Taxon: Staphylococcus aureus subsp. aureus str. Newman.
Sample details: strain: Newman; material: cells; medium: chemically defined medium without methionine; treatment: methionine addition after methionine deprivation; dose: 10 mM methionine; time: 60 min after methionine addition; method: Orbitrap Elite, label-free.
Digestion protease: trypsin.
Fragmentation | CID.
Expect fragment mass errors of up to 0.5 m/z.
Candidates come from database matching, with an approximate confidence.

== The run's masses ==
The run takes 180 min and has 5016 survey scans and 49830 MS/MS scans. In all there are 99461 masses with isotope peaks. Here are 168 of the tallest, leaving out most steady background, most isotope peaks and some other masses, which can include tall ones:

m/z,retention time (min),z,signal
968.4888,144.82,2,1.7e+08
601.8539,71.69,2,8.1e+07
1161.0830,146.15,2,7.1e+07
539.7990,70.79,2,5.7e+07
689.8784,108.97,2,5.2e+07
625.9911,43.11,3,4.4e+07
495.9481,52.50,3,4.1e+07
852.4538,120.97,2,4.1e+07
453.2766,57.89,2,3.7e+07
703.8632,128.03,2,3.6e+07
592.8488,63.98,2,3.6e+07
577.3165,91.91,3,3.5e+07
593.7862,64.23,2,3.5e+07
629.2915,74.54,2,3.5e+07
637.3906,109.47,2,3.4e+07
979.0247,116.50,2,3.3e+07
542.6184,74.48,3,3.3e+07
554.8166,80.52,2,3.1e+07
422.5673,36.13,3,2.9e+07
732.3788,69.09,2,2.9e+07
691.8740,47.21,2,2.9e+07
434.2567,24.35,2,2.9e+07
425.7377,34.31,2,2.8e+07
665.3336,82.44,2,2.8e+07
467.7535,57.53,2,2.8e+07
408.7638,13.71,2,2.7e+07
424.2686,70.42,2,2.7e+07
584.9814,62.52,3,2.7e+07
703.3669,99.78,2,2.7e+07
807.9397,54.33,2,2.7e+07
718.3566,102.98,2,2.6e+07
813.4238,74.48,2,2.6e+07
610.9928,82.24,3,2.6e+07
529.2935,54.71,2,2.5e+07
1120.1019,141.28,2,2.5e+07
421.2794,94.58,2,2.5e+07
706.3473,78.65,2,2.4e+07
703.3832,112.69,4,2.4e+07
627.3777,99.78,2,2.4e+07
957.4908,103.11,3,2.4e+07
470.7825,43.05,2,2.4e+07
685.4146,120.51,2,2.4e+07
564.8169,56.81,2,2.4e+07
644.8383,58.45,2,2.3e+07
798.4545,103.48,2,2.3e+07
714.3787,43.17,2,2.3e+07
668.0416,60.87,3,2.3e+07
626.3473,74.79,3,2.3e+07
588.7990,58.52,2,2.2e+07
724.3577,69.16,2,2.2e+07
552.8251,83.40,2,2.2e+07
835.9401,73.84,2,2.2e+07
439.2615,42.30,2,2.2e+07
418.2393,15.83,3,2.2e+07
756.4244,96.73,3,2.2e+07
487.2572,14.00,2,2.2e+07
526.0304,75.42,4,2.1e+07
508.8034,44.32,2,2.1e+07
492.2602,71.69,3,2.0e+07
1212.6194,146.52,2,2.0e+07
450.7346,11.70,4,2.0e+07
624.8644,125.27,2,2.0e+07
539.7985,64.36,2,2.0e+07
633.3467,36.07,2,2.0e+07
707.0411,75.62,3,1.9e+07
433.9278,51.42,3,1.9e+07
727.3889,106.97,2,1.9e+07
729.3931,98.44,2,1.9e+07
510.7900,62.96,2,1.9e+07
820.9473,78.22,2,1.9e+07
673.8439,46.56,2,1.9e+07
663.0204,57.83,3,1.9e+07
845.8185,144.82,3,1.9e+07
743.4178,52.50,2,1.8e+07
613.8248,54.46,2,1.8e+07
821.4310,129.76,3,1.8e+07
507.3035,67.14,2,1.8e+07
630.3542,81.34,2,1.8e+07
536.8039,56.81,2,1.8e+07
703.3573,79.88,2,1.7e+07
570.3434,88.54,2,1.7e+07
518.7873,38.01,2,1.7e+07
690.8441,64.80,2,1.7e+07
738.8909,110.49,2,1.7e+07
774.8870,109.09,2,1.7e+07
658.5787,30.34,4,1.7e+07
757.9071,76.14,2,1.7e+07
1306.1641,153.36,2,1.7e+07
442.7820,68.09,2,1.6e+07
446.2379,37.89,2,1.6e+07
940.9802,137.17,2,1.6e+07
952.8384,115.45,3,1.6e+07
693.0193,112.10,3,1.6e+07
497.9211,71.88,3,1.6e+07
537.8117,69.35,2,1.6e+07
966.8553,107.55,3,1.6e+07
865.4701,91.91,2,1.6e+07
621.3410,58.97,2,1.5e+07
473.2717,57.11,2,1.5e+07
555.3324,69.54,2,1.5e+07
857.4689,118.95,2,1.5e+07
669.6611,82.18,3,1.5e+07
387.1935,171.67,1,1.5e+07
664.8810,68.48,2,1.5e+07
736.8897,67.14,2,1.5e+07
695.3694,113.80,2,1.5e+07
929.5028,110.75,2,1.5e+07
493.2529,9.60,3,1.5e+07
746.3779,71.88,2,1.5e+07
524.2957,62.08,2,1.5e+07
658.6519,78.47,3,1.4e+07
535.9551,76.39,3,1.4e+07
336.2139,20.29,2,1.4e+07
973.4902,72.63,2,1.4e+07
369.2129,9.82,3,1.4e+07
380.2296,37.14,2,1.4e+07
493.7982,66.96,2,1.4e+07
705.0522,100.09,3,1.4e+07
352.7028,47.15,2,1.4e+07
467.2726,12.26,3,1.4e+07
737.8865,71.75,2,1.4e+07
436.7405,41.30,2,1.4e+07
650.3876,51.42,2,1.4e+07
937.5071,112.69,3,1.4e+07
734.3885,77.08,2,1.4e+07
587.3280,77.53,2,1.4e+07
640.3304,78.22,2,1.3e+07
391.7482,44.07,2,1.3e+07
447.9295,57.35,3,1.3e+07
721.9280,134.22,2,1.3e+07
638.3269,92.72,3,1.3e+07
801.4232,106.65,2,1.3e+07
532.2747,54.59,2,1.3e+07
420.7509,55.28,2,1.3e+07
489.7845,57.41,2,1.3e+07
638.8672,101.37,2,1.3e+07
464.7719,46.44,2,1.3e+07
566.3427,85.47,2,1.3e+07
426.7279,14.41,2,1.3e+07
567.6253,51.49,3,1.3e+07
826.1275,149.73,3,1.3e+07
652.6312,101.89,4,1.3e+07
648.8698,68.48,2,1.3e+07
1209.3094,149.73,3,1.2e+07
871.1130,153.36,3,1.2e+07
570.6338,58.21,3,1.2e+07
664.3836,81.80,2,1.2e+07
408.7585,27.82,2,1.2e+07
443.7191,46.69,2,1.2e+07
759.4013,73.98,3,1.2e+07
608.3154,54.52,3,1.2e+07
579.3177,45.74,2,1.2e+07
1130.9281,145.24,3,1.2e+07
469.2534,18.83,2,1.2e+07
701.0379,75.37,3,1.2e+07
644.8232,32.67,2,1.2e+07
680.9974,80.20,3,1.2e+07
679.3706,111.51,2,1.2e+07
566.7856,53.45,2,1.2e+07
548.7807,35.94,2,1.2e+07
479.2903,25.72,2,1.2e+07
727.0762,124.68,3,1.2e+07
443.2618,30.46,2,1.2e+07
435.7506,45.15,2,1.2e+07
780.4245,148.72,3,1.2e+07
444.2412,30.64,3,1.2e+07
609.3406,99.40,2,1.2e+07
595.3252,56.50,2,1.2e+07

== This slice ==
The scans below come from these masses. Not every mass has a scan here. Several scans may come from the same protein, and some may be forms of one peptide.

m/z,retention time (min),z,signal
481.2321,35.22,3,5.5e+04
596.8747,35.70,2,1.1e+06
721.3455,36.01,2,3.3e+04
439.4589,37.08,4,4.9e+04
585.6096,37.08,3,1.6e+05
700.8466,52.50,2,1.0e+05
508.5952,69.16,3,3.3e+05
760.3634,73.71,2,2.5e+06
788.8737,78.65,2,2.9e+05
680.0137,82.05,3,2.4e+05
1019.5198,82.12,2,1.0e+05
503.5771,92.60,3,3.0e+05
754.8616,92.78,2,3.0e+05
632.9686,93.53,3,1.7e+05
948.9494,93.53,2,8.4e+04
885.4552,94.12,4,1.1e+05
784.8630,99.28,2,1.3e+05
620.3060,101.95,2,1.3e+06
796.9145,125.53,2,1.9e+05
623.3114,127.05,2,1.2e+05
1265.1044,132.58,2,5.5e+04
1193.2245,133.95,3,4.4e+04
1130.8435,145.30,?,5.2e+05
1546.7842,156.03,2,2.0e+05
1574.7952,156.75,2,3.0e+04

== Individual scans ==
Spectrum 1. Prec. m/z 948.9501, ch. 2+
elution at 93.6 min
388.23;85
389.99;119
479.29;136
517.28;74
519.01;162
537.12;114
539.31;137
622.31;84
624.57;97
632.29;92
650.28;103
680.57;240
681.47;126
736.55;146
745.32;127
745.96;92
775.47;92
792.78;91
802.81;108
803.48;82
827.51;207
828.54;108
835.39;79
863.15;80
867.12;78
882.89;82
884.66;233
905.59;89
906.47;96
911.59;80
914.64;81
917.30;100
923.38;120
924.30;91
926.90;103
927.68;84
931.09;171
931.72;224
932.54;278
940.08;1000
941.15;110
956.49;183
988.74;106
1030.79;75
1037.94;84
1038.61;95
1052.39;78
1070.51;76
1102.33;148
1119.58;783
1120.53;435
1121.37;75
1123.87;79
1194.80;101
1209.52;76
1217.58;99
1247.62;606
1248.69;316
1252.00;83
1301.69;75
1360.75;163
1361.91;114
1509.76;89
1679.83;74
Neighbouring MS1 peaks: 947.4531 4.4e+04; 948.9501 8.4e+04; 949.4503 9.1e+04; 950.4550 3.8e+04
Interpreted peaks: 940.08 prec-H2O++, 1119.58 y9, 1247.62 y10, 1120.53 y9 isotope, 1248.69 y10 isotope, 884.66 y14++, 827.51 y7, 956.49 y8, 1360.75 y11, 736.55 y12-H2O++, 745.32 y12++, 923.38 b7-H2O, 1361.91 y11 isotope, 537.12 b4, 828.54 y7 isotope, 650.28 b5, 1217.58 b9, 624.57 y10++, 632.29 b5-H2O, 924.30 b7-H2O isotope, 1509.76 b11, 388.23 y4, 622.31 a5, 1052.39 b8-H2O, 1070.51 b8, 517.28 y5, 1679.83 b13
Assignment: EYDEIKYEFYEGIAK
Estimated confidence: almost certain

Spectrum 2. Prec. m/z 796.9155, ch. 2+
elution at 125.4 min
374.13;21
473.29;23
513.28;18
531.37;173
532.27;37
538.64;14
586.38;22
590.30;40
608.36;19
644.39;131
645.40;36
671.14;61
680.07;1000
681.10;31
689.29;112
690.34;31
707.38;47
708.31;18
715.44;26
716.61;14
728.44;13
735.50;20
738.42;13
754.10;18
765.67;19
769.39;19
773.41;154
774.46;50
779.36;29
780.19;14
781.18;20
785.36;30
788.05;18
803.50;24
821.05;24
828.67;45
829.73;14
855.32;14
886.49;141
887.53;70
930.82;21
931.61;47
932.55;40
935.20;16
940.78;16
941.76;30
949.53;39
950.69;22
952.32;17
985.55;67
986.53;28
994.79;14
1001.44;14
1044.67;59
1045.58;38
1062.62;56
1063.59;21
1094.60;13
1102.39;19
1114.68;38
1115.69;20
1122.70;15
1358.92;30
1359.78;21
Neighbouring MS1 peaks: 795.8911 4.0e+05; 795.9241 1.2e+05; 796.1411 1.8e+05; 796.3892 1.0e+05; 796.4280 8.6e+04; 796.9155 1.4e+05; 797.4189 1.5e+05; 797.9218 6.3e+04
Interpreted peaks: 680.07 y12++, 531.37 y5, 773.41 y7, 886.49 y8, 644.39 y6, 689.29 b6-H2O, 887.53 y8 isotope, 985.55 y9, 1044.67 b9-H2O, 1062.62 b9, 774.46 y7 isotope, 931.61 b8-H2O, 707.38 b6, 590.30 b5-H2O, 949.53 b8, 1114.68 y10, 532.27 y5 isotope, 645.40 y6 isotope, 986.53 y9 isotope, 950.69 b8 isotope, 1063.59 b9 isotope, 1115.69 y10 isotope, 708.31 b6 isotope
Assignment: SFPFEVIELPEGTK
Estimated confidence: almost certain

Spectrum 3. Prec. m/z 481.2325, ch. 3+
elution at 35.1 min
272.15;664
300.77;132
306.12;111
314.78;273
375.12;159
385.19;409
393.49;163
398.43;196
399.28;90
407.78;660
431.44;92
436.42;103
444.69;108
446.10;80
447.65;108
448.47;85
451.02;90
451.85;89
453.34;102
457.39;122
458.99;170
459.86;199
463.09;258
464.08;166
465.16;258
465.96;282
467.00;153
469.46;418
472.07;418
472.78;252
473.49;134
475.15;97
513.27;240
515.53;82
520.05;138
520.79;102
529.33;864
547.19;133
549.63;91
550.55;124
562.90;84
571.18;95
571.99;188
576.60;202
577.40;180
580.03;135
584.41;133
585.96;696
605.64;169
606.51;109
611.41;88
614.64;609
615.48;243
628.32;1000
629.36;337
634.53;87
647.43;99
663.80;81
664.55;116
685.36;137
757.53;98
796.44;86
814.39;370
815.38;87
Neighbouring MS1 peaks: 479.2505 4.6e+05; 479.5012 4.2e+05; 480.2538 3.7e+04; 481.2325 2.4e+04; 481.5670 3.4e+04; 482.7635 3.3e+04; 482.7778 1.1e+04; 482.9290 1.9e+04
Interpreted peaks: 628.32 y5, 529.33 b10++, 585.96 b11++, 272.15 y2, 407.78 b8++ or y7++, 385.19 y3, 814.39 y7, 629.36 y5 isotope, 314.78 b6++ or y5++, 465.16 b9++, 513.27 y4, 685.36 b7, 457.39 y8++, 664.55 y12++, 634.53 b12++, 815.38 y7 isotope
Assignment: [Carbamidomethyl]-GHGGYVGEDQIPR
Estimated confidence: about even
Competing matches: GH[Carbamidomethyl]GGYVGEDQIPR [less likely]

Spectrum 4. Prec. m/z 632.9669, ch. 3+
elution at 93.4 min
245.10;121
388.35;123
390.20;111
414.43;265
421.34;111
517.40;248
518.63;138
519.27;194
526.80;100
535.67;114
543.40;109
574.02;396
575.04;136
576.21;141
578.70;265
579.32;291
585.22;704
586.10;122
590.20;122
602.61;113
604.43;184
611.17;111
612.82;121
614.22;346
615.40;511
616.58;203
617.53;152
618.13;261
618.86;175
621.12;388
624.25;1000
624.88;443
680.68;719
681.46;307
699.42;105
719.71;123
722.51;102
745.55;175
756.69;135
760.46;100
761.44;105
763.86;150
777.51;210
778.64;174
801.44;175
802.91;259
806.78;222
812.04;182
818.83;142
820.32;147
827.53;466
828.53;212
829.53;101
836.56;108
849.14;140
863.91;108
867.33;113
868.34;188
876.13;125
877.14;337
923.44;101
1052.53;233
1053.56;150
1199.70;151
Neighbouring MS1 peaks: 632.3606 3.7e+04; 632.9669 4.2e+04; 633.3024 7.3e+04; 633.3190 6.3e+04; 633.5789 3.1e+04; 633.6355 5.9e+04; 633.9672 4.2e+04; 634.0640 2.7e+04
The same neutral mass as scan 1, at another charge and at about the same time. Shared peaks include scan 1's y4, y5, y7, y10++ and y12++.
Interpreted peaks: 624.25 y10++, 680.68 y6 or y11++, 615.40 y10-H2O++, 827.53 y7, 414.43 y7++, 802.91 y13++, 517.40 y5, 828.53 y7 isotope, 519.27 b4-H2O, 745.55 y12++, 388.35 y4, 590.20 y14+++, 535.67 b8++ or y13+++, 761.44 b6-NH3, 760.46 b6-H2O
Assignment: EYDEIKYEFYEGIAK
Estimated confidence: almost certain

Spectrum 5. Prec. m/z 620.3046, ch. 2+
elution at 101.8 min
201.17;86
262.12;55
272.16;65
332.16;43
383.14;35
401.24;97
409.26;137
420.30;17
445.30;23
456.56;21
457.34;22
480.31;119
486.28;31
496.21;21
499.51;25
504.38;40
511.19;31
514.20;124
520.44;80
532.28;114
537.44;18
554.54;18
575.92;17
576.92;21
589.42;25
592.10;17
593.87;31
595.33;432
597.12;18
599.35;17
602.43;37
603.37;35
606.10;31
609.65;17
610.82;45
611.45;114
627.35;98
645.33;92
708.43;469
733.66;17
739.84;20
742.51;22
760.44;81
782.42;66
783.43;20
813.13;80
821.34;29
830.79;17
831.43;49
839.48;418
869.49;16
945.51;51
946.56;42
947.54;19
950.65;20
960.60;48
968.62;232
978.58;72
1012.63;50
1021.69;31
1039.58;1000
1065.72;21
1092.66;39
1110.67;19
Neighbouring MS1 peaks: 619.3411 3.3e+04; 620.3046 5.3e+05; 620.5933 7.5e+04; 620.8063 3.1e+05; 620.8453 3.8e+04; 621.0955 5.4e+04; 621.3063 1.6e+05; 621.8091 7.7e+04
Interpreted peaks: 1039.58 y9, 708.43 y6, 595.33 y5, 839.48 y7, 968.62 y8, 409.26 y3, 514.20 b5-H2O, 480.31 y4, 611.45 prec-H2O++, 532.28 b5, 627.35 b6-H2O, 401.24 b4, 645.33 b6, 201.17 b2, 760.44 b7, 520.44 y9++, 978.58 b9, 272.16 b3, 262.12 y2, 831.43 b8, 960.60 b9-H2O, 504.38 a5, 383.14 b4-H2O, 821.34 y7-H2O, 742.51 b7-H2O
Assignment: TVAEMIDAFSR
Estimated confidence: almost certain

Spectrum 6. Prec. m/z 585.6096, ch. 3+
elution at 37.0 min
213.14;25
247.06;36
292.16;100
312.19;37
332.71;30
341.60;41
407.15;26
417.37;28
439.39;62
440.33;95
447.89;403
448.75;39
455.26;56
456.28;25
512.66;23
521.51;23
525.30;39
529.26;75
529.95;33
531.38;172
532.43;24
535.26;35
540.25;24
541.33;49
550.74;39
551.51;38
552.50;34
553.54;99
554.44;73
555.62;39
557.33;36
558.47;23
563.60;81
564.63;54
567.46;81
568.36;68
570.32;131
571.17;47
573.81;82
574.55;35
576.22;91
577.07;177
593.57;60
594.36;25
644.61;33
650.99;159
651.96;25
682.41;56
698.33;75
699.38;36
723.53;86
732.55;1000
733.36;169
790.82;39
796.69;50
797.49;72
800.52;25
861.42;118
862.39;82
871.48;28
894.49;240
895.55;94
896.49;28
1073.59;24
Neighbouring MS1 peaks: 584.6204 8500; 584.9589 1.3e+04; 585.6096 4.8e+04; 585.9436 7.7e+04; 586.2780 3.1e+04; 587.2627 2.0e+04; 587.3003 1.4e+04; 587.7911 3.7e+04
Interpreted peaks: 732.55 y12++, 447.89 y7++, 894.49 y7, 531.38 y13+++, 650.99 y11++, 570.32 b4, 861.42 b7, 292.16 b2, 553.54 y4, 440.33 y3, 895.55 y7 isotope, 723.53 y12-H2O++, 862.39 b7 isotope, 529.26 y8++, 698.33 b6, 797.49 y6, 455.26 b3, 682.41 y5, 571.17 b4 isotope, 312.19 y2, 699.38 b6 isotope, 1073.59 b9
Assignment: YKYDGAYPDEIQHR
Estimated confidence: almost certain

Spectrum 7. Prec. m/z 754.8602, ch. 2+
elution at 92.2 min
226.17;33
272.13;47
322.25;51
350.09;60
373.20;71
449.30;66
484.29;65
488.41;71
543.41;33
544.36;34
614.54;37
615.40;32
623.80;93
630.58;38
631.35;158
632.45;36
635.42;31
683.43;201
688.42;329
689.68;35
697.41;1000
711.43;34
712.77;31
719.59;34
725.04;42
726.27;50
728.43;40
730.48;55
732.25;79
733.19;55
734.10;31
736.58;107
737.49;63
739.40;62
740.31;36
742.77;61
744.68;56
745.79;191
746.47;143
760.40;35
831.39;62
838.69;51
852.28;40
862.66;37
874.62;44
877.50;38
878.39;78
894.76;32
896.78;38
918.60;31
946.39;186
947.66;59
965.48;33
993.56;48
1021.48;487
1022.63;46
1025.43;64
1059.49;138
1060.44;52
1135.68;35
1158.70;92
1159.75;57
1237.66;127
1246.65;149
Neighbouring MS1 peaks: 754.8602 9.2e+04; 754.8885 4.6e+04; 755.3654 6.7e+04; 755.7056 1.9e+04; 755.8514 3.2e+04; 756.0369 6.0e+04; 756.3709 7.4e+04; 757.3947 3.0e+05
Interpreted peaks: 697.41 b11++, 1021.48 b8, 688.42 b11-H2O++, 745.79 prec-H2O++, 631.35 b5, 1246.65 b10, 1237.66 y10, 623.80 b10++, 488.41 y4, 484.29 b4, 272.13 b2, 1022.63 b8 isotope, 728.43 b6-H2O, 632.45 b5 isotope, 635.42 y5
Assignment: RDPDFDQFPKFP
Estimated confidence: almost certain

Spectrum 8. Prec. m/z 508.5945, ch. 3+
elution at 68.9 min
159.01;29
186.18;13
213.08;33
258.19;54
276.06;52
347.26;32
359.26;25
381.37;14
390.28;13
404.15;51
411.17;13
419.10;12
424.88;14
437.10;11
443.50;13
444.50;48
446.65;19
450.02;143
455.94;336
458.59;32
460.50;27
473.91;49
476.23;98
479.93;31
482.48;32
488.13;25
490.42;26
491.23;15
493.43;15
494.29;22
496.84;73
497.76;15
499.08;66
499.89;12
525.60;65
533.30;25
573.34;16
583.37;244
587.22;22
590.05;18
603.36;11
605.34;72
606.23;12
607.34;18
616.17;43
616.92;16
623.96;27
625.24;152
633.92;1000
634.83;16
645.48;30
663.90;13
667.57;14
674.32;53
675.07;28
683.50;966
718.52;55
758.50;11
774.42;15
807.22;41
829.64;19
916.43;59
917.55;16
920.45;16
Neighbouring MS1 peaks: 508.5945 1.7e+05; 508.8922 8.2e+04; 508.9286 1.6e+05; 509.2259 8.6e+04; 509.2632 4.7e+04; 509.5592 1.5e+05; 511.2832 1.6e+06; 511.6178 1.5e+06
Interpreted peaks: 633.92 y11++, 683.50 y12++, 455.94 y12+++, 583.37 y10++, 625.24 y11-H2O++ or y11-NH3++, 450.02 y12-H2O+++, 258.19 b3, 482.48 y8++, 159.01 b2, 359.26 b4
Assignment: SAVTDSDGIIKFDR
Estimated confidence: highly likely

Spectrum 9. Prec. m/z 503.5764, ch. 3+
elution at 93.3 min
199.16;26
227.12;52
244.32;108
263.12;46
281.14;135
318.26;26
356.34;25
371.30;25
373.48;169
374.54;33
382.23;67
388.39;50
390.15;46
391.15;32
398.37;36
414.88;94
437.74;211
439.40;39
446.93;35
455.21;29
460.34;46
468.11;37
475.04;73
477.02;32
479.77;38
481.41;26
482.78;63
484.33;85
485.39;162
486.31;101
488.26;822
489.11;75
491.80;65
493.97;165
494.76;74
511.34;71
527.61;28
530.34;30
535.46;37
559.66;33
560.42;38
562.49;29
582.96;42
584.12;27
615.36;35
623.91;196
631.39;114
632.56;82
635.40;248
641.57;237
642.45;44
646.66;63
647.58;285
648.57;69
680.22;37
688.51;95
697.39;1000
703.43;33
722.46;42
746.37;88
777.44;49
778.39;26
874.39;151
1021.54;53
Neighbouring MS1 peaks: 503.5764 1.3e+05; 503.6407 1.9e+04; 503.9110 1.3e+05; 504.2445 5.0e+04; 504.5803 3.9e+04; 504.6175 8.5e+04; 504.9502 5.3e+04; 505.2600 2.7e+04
Same neutral mass as scan 7, at another charge. The peaks in common include scan 7's b4, b5, b8, b10++, b11++, y4 and y5.
Interpreted peaks: 697.39 b11++, 488.26 y4, 635.40 y5, 437.74 b7++, 623.91 b10++, 874.39 b7, 631.39 b5, 688.51 b11-H2O++, 746.37 b6, 484.33 b4, 489.11 y4 isotope, 511.34 b8++, 382.23 y6++, 1021.54 b8, 263.12 y2, 318.26 y5++
Assignment: RDPDFDQFPKFP
Estimated confidence: almost certain

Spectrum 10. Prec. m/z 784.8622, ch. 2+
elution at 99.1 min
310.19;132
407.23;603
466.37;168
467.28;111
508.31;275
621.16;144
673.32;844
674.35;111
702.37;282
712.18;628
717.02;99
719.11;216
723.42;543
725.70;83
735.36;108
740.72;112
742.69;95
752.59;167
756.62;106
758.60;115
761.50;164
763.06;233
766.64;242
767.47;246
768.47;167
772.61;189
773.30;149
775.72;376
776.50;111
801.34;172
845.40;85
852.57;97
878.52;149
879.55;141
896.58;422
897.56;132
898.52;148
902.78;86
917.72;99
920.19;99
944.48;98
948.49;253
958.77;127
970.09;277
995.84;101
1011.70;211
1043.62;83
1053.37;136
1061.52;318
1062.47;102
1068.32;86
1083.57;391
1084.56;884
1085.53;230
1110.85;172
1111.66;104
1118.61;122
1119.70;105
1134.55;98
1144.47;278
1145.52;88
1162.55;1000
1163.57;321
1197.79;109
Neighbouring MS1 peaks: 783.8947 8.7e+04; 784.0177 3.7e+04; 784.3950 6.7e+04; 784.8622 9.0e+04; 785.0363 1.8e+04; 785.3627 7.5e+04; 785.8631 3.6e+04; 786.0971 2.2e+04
Interpreted peaks: no assignments
Assignment: unidentified

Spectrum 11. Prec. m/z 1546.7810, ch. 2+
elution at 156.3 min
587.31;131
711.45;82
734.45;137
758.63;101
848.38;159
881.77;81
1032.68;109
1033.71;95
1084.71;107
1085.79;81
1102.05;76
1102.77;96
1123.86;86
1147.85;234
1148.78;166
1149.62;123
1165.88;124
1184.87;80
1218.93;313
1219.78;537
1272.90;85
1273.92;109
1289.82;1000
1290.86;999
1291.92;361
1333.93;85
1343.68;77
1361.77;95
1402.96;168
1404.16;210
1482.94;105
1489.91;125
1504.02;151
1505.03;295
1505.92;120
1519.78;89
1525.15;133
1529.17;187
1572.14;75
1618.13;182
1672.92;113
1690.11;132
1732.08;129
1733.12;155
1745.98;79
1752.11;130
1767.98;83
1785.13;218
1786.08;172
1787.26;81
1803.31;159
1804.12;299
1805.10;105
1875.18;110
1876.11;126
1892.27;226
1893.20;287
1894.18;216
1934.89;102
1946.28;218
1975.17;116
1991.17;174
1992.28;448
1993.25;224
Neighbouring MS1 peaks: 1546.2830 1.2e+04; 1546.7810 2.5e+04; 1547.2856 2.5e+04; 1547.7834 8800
Interpreted peaks: 1289.82 y13, 1290.86 y13 isotope, 1218.93 y12, 1804.12 b18, 1893.20 y18 isotope, 1147.85 y11, 1892.27 y18, 1946.28 b20, 1991.17 y19, 1402.96 y14, 1148.78 y11 isotope, 1733.12 y17 isotope, 1504.02 y15, 734.45 y7, 587.31 y6, 1732.08 y17, 1876.11 b19 isotope, 1672.92 b17-H2O, 1875.18 b19, 1032.68 y10, 1084.71 b12-H2O, 1805.10 b18 isotope, 758.63 b9-H2O, 1102.77 b12, 1361.77 b14, 1272.90 y13-NH3, 1333.93 a14, 1184.87 b13-NH3, 1572.14 b16-H2O
Assignment: GYAVGGGN[Deamidated]VLNVVC[Carbamidomethyl]DLTIAADNAIFGQTGPK
Estimated confidence: about even
Competing matches: GYAVGGGNVLN[Deamidated]VVC[Carbamidomethyl]DLTIAADNAIFGQTGPK [less likely]

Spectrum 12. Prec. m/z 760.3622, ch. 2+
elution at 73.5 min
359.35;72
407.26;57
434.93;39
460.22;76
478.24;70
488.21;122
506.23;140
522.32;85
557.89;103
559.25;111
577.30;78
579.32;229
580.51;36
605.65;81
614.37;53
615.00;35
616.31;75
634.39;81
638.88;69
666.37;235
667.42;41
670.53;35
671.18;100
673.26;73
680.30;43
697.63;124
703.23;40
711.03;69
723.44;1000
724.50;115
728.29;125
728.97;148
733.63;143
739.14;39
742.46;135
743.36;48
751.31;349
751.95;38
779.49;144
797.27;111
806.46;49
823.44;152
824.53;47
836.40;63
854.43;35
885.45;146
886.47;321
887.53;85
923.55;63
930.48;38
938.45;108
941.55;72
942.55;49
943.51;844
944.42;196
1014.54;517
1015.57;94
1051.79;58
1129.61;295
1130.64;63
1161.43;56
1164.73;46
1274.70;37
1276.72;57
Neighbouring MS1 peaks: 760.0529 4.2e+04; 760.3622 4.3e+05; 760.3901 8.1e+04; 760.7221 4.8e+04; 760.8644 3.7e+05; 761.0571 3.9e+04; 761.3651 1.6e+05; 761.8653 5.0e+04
Interpreted peaks: 723.44 y7, 943.51 y9, 1014.54 y10, 751.31 prec-H2O++, 886.47 y8, 1129.61 y11, 666.37 y6, 579.32 y5, 944.42 y9 isotope, 506.23 b5, 488.21 b5-H2O, 724.50 y7 isotope, 559.25 b6-H2O, 797.27 b8, 1015.57 y10 isotope, 887.53 y8 isotope, 522.32 y4, 634.39 b7, 577.30 b6, 616.31 b7-H2O, 941.55 b10, 359.35 y3, 478.24 a5, 711.03 y14++, 638.88 y12++, 1130.64 y11 isotope, 836.40 b9-H2O, 923.55 b10-H2O, 1276.72 y12, 1161.43 b12, 942.55 b10 isotope, 667.42 y6 isotope, 1274.70 b13, 580.51 y5 isotope, 854.43 b9
Assignment: VGSFDAGYGSGYLAR
Estimated confidence: almost certain

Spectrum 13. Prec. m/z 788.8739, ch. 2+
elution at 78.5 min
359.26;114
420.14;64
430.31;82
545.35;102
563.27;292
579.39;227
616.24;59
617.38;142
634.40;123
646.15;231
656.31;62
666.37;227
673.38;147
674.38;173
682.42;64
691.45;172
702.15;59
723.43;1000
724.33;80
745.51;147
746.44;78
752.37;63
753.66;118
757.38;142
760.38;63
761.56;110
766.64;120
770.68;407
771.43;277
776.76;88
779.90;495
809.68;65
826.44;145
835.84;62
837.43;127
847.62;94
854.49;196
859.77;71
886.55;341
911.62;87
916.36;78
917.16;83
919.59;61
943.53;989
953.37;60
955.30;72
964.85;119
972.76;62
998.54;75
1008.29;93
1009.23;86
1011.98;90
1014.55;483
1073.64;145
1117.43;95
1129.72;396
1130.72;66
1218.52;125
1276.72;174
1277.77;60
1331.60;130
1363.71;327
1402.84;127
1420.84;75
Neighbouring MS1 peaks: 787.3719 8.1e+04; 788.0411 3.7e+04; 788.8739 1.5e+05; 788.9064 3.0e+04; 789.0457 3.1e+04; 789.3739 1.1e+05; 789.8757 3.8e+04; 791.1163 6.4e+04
Against scan 12, the neutral mass is about 57.02 Da heavier. Shared peaks include scan 12's y5, y6, y7, y8, y9, y10, y11 and y12. Moved by the same mass: scan 12's b5 to 563.27, b6 to 634.40, b7 to 691.45, b8 to 854.49, b10 to 998.54.
Interpreted peaks: 723.43 y7, 943.53 y9, 779.90 prec-H2O++, 1014.55 y10, 1129.72 y11, 886.55 y8, 1363.71 y13, 563.27 b5, 579.39 y5, 666.37 y6, 854.49 b8, 1276.72 y12, 691.45 b7, 673.38 b7-H2O, 826.44 a8, 1331.60 b13, 1218.52 b12, 634.40 b6, 359.26 y3, 545.35 b5-H2O, 430.31 b4-H2O, 724.33 y7 isotope, 1420.84 y14, 998.54 b10, 1130.72 y11 isotope, 682.42 y13++, 1277.77 y12 isotope, 616.24 b6-H2O
Assignment: [Carbamidomethyl]-VGSFDAGYGSGYLAR
Estimated confidence: more likely than not

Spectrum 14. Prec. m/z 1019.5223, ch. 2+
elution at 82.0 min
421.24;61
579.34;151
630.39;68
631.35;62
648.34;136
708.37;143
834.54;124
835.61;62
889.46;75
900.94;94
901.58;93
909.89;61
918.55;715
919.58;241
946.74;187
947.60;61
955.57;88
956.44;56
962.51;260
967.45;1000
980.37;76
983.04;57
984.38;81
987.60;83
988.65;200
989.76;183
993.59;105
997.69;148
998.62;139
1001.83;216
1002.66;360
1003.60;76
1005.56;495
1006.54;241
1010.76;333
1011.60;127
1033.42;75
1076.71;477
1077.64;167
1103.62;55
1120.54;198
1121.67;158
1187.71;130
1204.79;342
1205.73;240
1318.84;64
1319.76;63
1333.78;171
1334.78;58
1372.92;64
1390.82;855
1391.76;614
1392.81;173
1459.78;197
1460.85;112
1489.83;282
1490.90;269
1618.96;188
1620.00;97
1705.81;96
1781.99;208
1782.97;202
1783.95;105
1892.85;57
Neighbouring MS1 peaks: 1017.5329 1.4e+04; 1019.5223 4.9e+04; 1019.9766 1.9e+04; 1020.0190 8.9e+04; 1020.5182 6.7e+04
Interpreted peaks: 1390.82 y13, 918.55 y8, 1391.76 y13 isotope, 1005.56 y9, 1076.71 y10, 1204.79 y11, 1010.76 prec-H2O++, 1489.83 y14, 1490.90 y14 isotope, 962.51 b8, 919.58 y8 isotope, 1006.54 y9 isotope, 1205.73 y11 isotope, 1781.99 y16, 1782.97 y16 isotope, 988.65 y9-NH3, 1120.54 b10, 1459.78 b13, 1618.96 y15, 946.74 y17-H2O++, 1333.78 y12, 1077.64 y10 isotope, 1121.67 b10 isotope, 579.34 y5, 708.37 y6, 648.34 b5, 1187.71 y11-NH3, 834.54 b7, 1460.85 b13 isotope, 1620.00 y15 isotope, 1705.81 b15, 901.58 y8-NH3, 955.57 y17++, 987.60 y9-H2O, 1033.42 b9, 630.39 b5-H2O, 1372.92 y13-H2O, 835.61 b7 isotope, 1334.78 y12 isotope, 1892.85 y17-NH3, 1103.62 b10-NH3
Assignment: KQYEVGEQASPIEFVTGR
Estimated confidence: highly likely

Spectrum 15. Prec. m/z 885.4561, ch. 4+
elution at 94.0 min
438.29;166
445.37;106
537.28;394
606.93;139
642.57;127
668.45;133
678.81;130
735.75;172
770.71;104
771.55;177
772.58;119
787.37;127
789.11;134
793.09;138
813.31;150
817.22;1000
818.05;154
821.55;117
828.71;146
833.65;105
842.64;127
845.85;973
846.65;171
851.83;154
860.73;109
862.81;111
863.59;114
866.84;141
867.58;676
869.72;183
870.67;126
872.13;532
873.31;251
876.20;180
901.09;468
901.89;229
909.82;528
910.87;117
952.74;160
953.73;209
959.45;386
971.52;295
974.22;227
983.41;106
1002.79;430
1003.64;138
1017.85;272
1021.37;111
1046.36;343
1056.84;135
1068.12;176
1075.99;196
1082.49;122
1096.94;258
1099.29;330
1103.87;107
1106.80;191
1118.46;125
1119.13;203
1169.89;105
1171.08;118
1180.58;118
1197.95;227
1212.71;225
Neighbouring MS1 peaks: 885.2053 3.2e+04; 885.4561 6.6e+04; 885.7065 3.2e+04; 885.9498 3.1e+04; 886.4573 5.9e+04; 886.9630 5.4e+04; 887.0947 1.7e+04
Interpreted peaks: no assignments
Assignment: unidentified

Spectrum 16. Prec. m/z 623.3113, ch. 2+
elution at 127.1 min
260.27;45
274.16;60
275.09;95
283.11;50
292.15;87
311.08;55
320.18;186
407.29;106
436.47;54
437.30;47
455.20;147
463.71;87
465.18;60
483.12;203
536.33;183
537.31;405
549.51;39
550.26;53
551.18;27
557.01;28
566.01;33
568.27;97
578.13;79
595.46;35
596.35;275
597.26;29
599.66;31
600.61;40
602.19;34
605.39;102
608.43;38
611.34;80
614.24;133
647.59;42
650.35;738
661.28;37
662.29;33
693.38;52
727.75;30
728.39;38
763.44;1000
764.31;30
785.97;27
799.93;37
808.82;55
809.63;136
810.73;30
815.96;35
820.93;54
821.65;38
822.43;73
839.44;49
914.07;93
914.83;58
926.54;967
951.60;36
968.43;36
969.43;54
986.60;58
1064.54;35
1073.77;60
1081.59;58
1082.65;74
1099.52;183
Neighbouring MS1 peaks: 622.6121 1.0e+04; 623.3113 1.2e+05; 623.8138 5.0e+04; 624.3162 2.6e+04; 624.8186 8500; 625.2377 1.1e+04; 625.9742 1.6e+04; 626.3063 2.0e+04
Interpreted peaks: 763.44 y6, 926.54 y7, 650.35 y5, 537.31 y8++, 596.35 b5, 483.12 b4, 320.18 b3, 1099.52 b9, 536.33 y4, 455.20 a4, 614.24 prec-H2O++, 407.29 y3, 568.27 a5, 463.71 y7++, 292.15 a3, 822.43 b7-NH3, 465.18 b4-H2O, 1081.59 b9-H2O, 969.43 b8-NH3, 693.38 b6-NH3, 839.44 b7, 260.27 y2, 968.43 b8-H2O, 764.31 y6 isotope, 597.26 b5 isotope
Assignment: N[Deamidated]GFYLNEFLK
Estimated confidence: almost certain

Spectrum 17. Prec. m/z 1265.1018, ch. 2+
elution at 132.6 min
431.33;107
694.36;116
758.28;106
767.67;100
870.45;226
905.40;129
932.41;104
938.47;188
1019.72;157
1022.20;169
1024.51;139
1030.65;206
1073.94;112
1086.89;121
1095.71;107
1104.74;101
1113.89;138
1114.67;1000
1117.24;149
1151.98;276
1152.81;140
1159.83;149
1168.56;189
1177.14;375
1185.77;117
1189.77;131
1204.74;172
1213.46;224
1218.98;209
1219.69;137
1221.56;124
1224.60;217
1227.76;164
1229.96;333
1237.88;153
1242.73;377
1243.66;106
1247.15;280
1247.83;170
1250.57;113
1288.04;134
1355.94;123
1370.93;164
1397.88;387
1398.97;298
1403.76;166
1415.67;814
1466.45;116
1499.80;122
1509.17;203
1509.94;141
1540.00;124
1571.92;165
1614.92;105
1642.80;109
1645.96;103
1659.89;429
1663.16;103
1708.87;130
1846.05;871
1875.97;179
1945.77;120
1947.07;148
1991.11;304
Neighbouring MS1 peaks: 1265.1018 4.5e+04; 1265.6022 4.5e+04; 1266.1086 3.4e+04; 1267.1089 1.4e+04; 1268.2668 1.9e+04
Interpreted peaks: 1114.67 y9, 1846.05 b16, 1415.67 b13, 1659.89 b15, 1397.88 b13-H2O, 1242.73 y10, 1177.14 b20++, 1991.11 y16, 1398.97 b13-H2O isotope, 870.45 y7, 1224.60 y10-H2O, 1030.65 b10, 938.47 y15++, 1875.97 y15, 1227.76 b21++, 1370.93 y11, 1159.83 b11, 1947.07 b17, 1499.80 y12, 1642.80 b15-NH3, 1095.71 b19++, 1243.66 y10 isotope, 1614.92 y13
Assignment: ILGVGVDFNDEKQPFWTENYTG
Estimated confidence: almost certain

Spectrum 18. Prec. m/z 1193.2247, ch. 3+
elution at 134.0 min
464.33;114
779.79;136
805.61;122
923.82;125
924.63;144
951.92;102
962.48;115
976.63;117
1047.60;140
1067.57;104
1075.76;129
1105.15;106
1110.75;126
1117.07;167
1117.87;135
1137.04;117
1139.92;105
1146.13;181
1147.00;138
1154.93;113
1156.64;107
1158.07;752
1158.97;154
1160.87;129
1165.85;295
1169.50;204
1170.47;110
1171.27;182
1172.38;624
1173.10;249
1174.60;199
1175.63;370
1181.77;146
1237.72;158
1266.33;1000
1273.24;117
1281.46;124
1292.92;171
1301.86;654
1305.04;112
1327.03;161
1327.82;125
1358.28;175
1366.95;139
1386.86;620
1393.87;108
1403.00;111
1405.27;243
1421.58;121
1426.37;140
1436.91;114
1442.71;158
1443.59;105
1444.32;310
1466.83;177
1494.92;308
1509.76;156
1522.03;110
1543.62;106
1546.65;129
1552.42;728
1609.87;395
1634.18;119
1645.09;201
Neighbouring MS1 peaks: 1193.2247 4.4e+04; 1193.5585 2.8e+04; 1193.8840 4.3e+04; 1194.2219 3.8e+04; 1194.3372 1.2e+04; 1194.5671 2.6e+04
Interpreted peaks: 1266.33 y23++, 1552.42 y29++, 1301.86 y24++, 1386.86 y26++, 1444.32 y27++, 1494.92 y28++, 1169.50 y10, 1645.09 y31++, 1146.13 y32+++, 1358.28 y25++, 1117.07 y20++, 1237.72 y22++, 1509.76 b29++, 924.63 b19++, 1047.60 b11, 1170.47 y10 isotope, 951.92 y17++
Assignment: AAM[Oxidation]NADTDGLAGLQQMAGDATLLYYTTDEAKEGR
Estimated confidence: highly likely

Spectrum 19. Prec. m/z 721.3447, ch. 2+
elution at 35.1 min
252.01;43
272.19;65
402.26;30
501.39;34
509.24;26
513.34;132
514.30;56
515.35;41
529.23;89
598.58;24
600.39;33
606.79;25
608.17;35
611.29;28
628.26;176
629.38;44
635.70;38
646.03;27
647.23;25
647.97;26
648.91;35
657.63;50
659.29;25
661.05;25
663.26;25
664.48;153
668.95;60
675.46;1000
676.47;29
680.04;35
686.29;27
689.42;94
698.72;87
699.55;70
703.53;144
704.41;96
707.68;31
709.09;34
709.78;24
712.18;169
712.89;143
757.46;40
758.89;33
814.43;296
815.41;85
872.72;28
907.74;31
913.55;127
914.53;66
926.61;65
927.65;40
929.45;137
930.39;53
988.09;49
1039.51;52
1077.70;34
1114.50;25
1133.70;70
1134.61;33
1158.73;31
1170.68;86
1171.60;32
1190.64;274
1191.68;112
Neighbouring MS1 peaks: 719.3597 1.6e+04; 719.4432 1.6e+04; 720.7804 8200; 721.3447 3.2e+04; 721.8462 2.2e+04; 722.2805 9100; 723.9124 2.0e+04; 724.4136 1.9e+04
Interpreted peaks: 814.43 y7 or b8, 1190.64 y11, 628.26 b6 or y5, 712.18 prec-H2O++, 664.48 y12++, 929.45 b9, 513.34 y4, 913.55 y8, 1191.68 y11 isotope, 529.23 b5, 1170.68 b11, 1133.70 y10, 914.53 y8 isotope, 272.19 y2, 514.30 y4 isotope, 930.39 b9 isotope, 1039.51 b10-H2O, 757.46 y6, 1134.61 y10 isotope, 1171.60 b11 isotope
Assignment: [Carbamidomethyl]-GHGGYVGEDQIPR
Estimated confidence: highly likely

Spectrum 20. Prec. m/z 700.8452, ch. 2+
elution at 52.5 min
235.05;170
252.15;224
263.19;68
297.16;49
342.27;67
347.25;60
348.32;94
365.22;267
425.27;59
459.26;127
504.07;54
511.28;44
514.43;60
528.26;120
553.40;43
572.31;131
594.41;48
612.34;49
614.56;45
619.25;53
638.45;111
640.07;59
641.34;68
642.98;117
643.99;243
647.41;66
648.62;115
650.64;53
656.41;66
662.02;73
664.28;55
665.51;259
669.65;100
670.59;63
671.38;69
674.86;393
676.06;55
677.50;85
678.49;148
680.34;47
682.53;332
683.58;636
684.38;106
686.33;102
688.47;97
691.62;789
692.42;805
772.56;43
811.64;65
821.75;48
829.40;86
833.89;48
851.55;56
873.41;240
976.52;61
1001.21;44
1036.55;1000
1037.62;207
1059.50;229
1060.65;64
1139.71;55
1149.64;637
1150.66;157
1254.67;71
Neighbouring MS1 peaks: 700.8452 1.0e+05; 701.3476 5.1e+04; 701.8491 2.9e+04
Interpreted peaks: 1036.55 y8, 691.62 prec-H2O++, 1149.64 y9, 365.22 b3, 643.99 y10++, 873.41 y7, 252.15 b2, 1037.62 y8 isotope, 235.05 b2-NH3, 1150.66 y9 isotope, 572.31 y4, 528.26 b4, 348.32 b3-NH3, 829.40 b7, 1254.67 b10, 671.38 y5, 976.52 b8, 347.25 b3-H2O, 425.27 y3, 1139.71 b9, 612.34 b5-NH3, 511.28 b4-NH3, 772.56 y6
Assignment: NHIYTTVFYDK
Estimated confidence: almost certain

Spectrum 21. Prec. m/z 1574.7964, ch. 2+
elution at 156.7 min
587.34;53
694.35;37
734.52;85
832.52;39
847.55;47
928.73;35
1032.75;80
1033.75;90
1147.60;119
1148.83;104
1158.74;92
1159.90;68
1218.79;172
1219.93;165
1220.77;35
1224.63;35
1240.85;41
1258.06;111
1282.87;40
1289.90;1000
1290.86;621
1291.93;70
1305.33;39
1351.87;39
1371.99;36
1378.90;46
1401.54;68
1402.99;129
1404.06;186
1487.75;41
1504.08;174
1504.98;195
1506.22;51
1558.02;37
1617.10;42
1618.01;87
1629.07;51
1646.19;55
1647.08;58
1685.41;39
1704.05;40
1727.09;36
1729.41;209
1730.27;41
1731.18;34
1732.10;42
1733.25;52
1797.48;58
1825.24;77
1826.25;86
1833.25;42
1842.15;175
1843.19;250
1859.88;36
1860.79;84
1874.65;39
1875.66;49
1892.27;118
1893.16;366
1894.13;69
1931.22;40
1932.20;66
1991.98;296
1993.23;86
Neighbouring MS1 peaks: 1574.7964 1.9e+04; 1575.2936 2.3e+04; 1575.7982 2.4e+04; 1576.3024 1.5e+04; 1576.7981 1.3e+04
Interpreted peaks: 1289.90 y13, 1290.86 y13 isotope, 1843.19 b18-NH3, 1504.98 a15, 1842.15 b18-H2O, 1504.08 y15, 1218.79 y12, 1219.93 y12 isotope, 1402.99 y14, 1147.60 y11, 1892.27 y18, 1258.06 b13, 1158.74 b12, 1618.01 a16, 734.52 y7, 1032.75 y10, 1159.90 b12 isotope, 1647.08 b16 isotope, 1646.19 b16, 587.34 y6, 1733.25 y17 isotope, 1629.07 b16-NH3, 847.55 y8, 1732.10 y17, 1617.10 y16, 1240.85 b13-NH3, 1931.22 b19, 832.52 b9, 928.73 b10-NH3
Assignment: [Carbamidomethyl]-GYAVGGGNVLNVVC[Carbamidomethyl]DLTIAADNAIFGQTGPK
Estimated confidence: less likely

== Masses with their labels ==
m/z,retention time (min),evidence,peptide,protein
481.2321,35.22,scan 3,[Carbamidomethyl]-GHGGYVGEDQIPR (uncertain),"menB, if the peptide is right"
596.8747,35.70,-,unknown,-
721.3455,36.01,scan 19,[Carbamidomethyl]-GHGGYVGEDQIPR,menB
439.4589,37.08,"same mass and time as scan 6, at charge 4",YKYDGAYPDEIQHR,GTP diphosphokinase (A0A0H3KBW0)
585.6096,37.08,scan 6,YKYDGAYPDEIQHR,GTP diphosphokinase (A0A0H3KBW0)
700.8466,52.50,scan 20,NHIYTTVFYDK,Uncharacterized protein (A0A0H3KG93)
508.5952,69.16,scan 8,SAVTDSDGIIKFDR,trpS
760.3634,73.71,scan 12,VGSFDAGYGSGYLAR,menB
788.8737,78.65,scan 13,[Carbamidomethyl]-VGSFDAGYGSGYLAR (uncertain),"menB, if the peptide is right"
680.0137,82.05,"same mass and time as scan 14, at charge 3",KQYEVGEQASPIEFVTGR,GTP diphosphokinase (A0A0H3KBW0)
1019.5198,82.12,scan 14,KQYEVGEQASPIEFVTGR,GTP diphosphokinase (A0A0H3KBW0)
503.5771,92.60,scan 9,RDPDFDQFPKFP,menB
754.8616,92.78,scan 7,RDPDFDQFPKFP,menB
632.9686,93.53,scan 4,EYDEIKYEFYEGIAK,menB
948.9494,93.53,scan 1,EYDEIKYEFYEGIAK,menB
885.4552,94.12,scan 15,unknown,-
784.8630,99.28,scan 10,unknown,-
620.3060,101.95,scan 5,TVAEMIDAFSR,menB
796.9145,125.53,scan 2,SFPFEVIELPEGTK,Uncharacterized protein (A0A0H3KFD6)
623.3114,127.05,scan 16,N[Deamidated]GFYLNEFLK,Uncharacterized protein (A0A0H3KFD6)
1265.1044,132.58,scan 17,ILGVGVDFNDEKQPFWTENYTG,Uncharacterized protein (A0A0H3KG93)
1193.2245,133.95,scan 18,AAM[Oxidation]NADTDGLAGLQQMAGDATLLYYTTDEAKEGR,menB
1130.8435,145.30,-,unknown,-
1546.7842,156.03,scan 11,GYAVGGGN[Deamidated]VLNVVC[Carbamidomethyl]DLTIAADNAIFGQTGPK (uncertain),"menB, if the peptide is right"
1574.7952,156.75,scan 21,[Carbamidomethyl]-GYAVGGGNVLNVVC[Carbamidomethyl]DLTIAADNAIFGQTGPK (only a guess),"menB, if the peptide is right"

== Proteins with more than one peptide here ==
- Scans 1, 4, 5, 7, 9, 12, 18 and 19: 6 peptides of 1,4-dihydroxy-2-naphthoyl-CoA synthase (menB, Q99V48). These scans cover residues 11-25, 41-51, 81-93, 147-161, 222-255 and 262-273 of its 273 residues. Scans 3, 11, 13 and 21 may belong here too.
- Scans 2 and 16: 2 peptides of Uncharacterized protein (NWMN_0850, A0A0H3KFD6). These scans cover residues 33-46 and 143-152 of its 171 residues.
- Scans 6 and 14: 2 peptides of GTP diphosphokinase (NWMN_0876, A0A0H3KBW0). These scans cover residues 27-44 and 158-171 of its 211 residues.
- Scans 17 and 20: 2 peptides of Uncharacterized protein (NWMN_1250, A0A0H3KG93). These scans cover residues 119-129 and 266-287 of its 287 residues.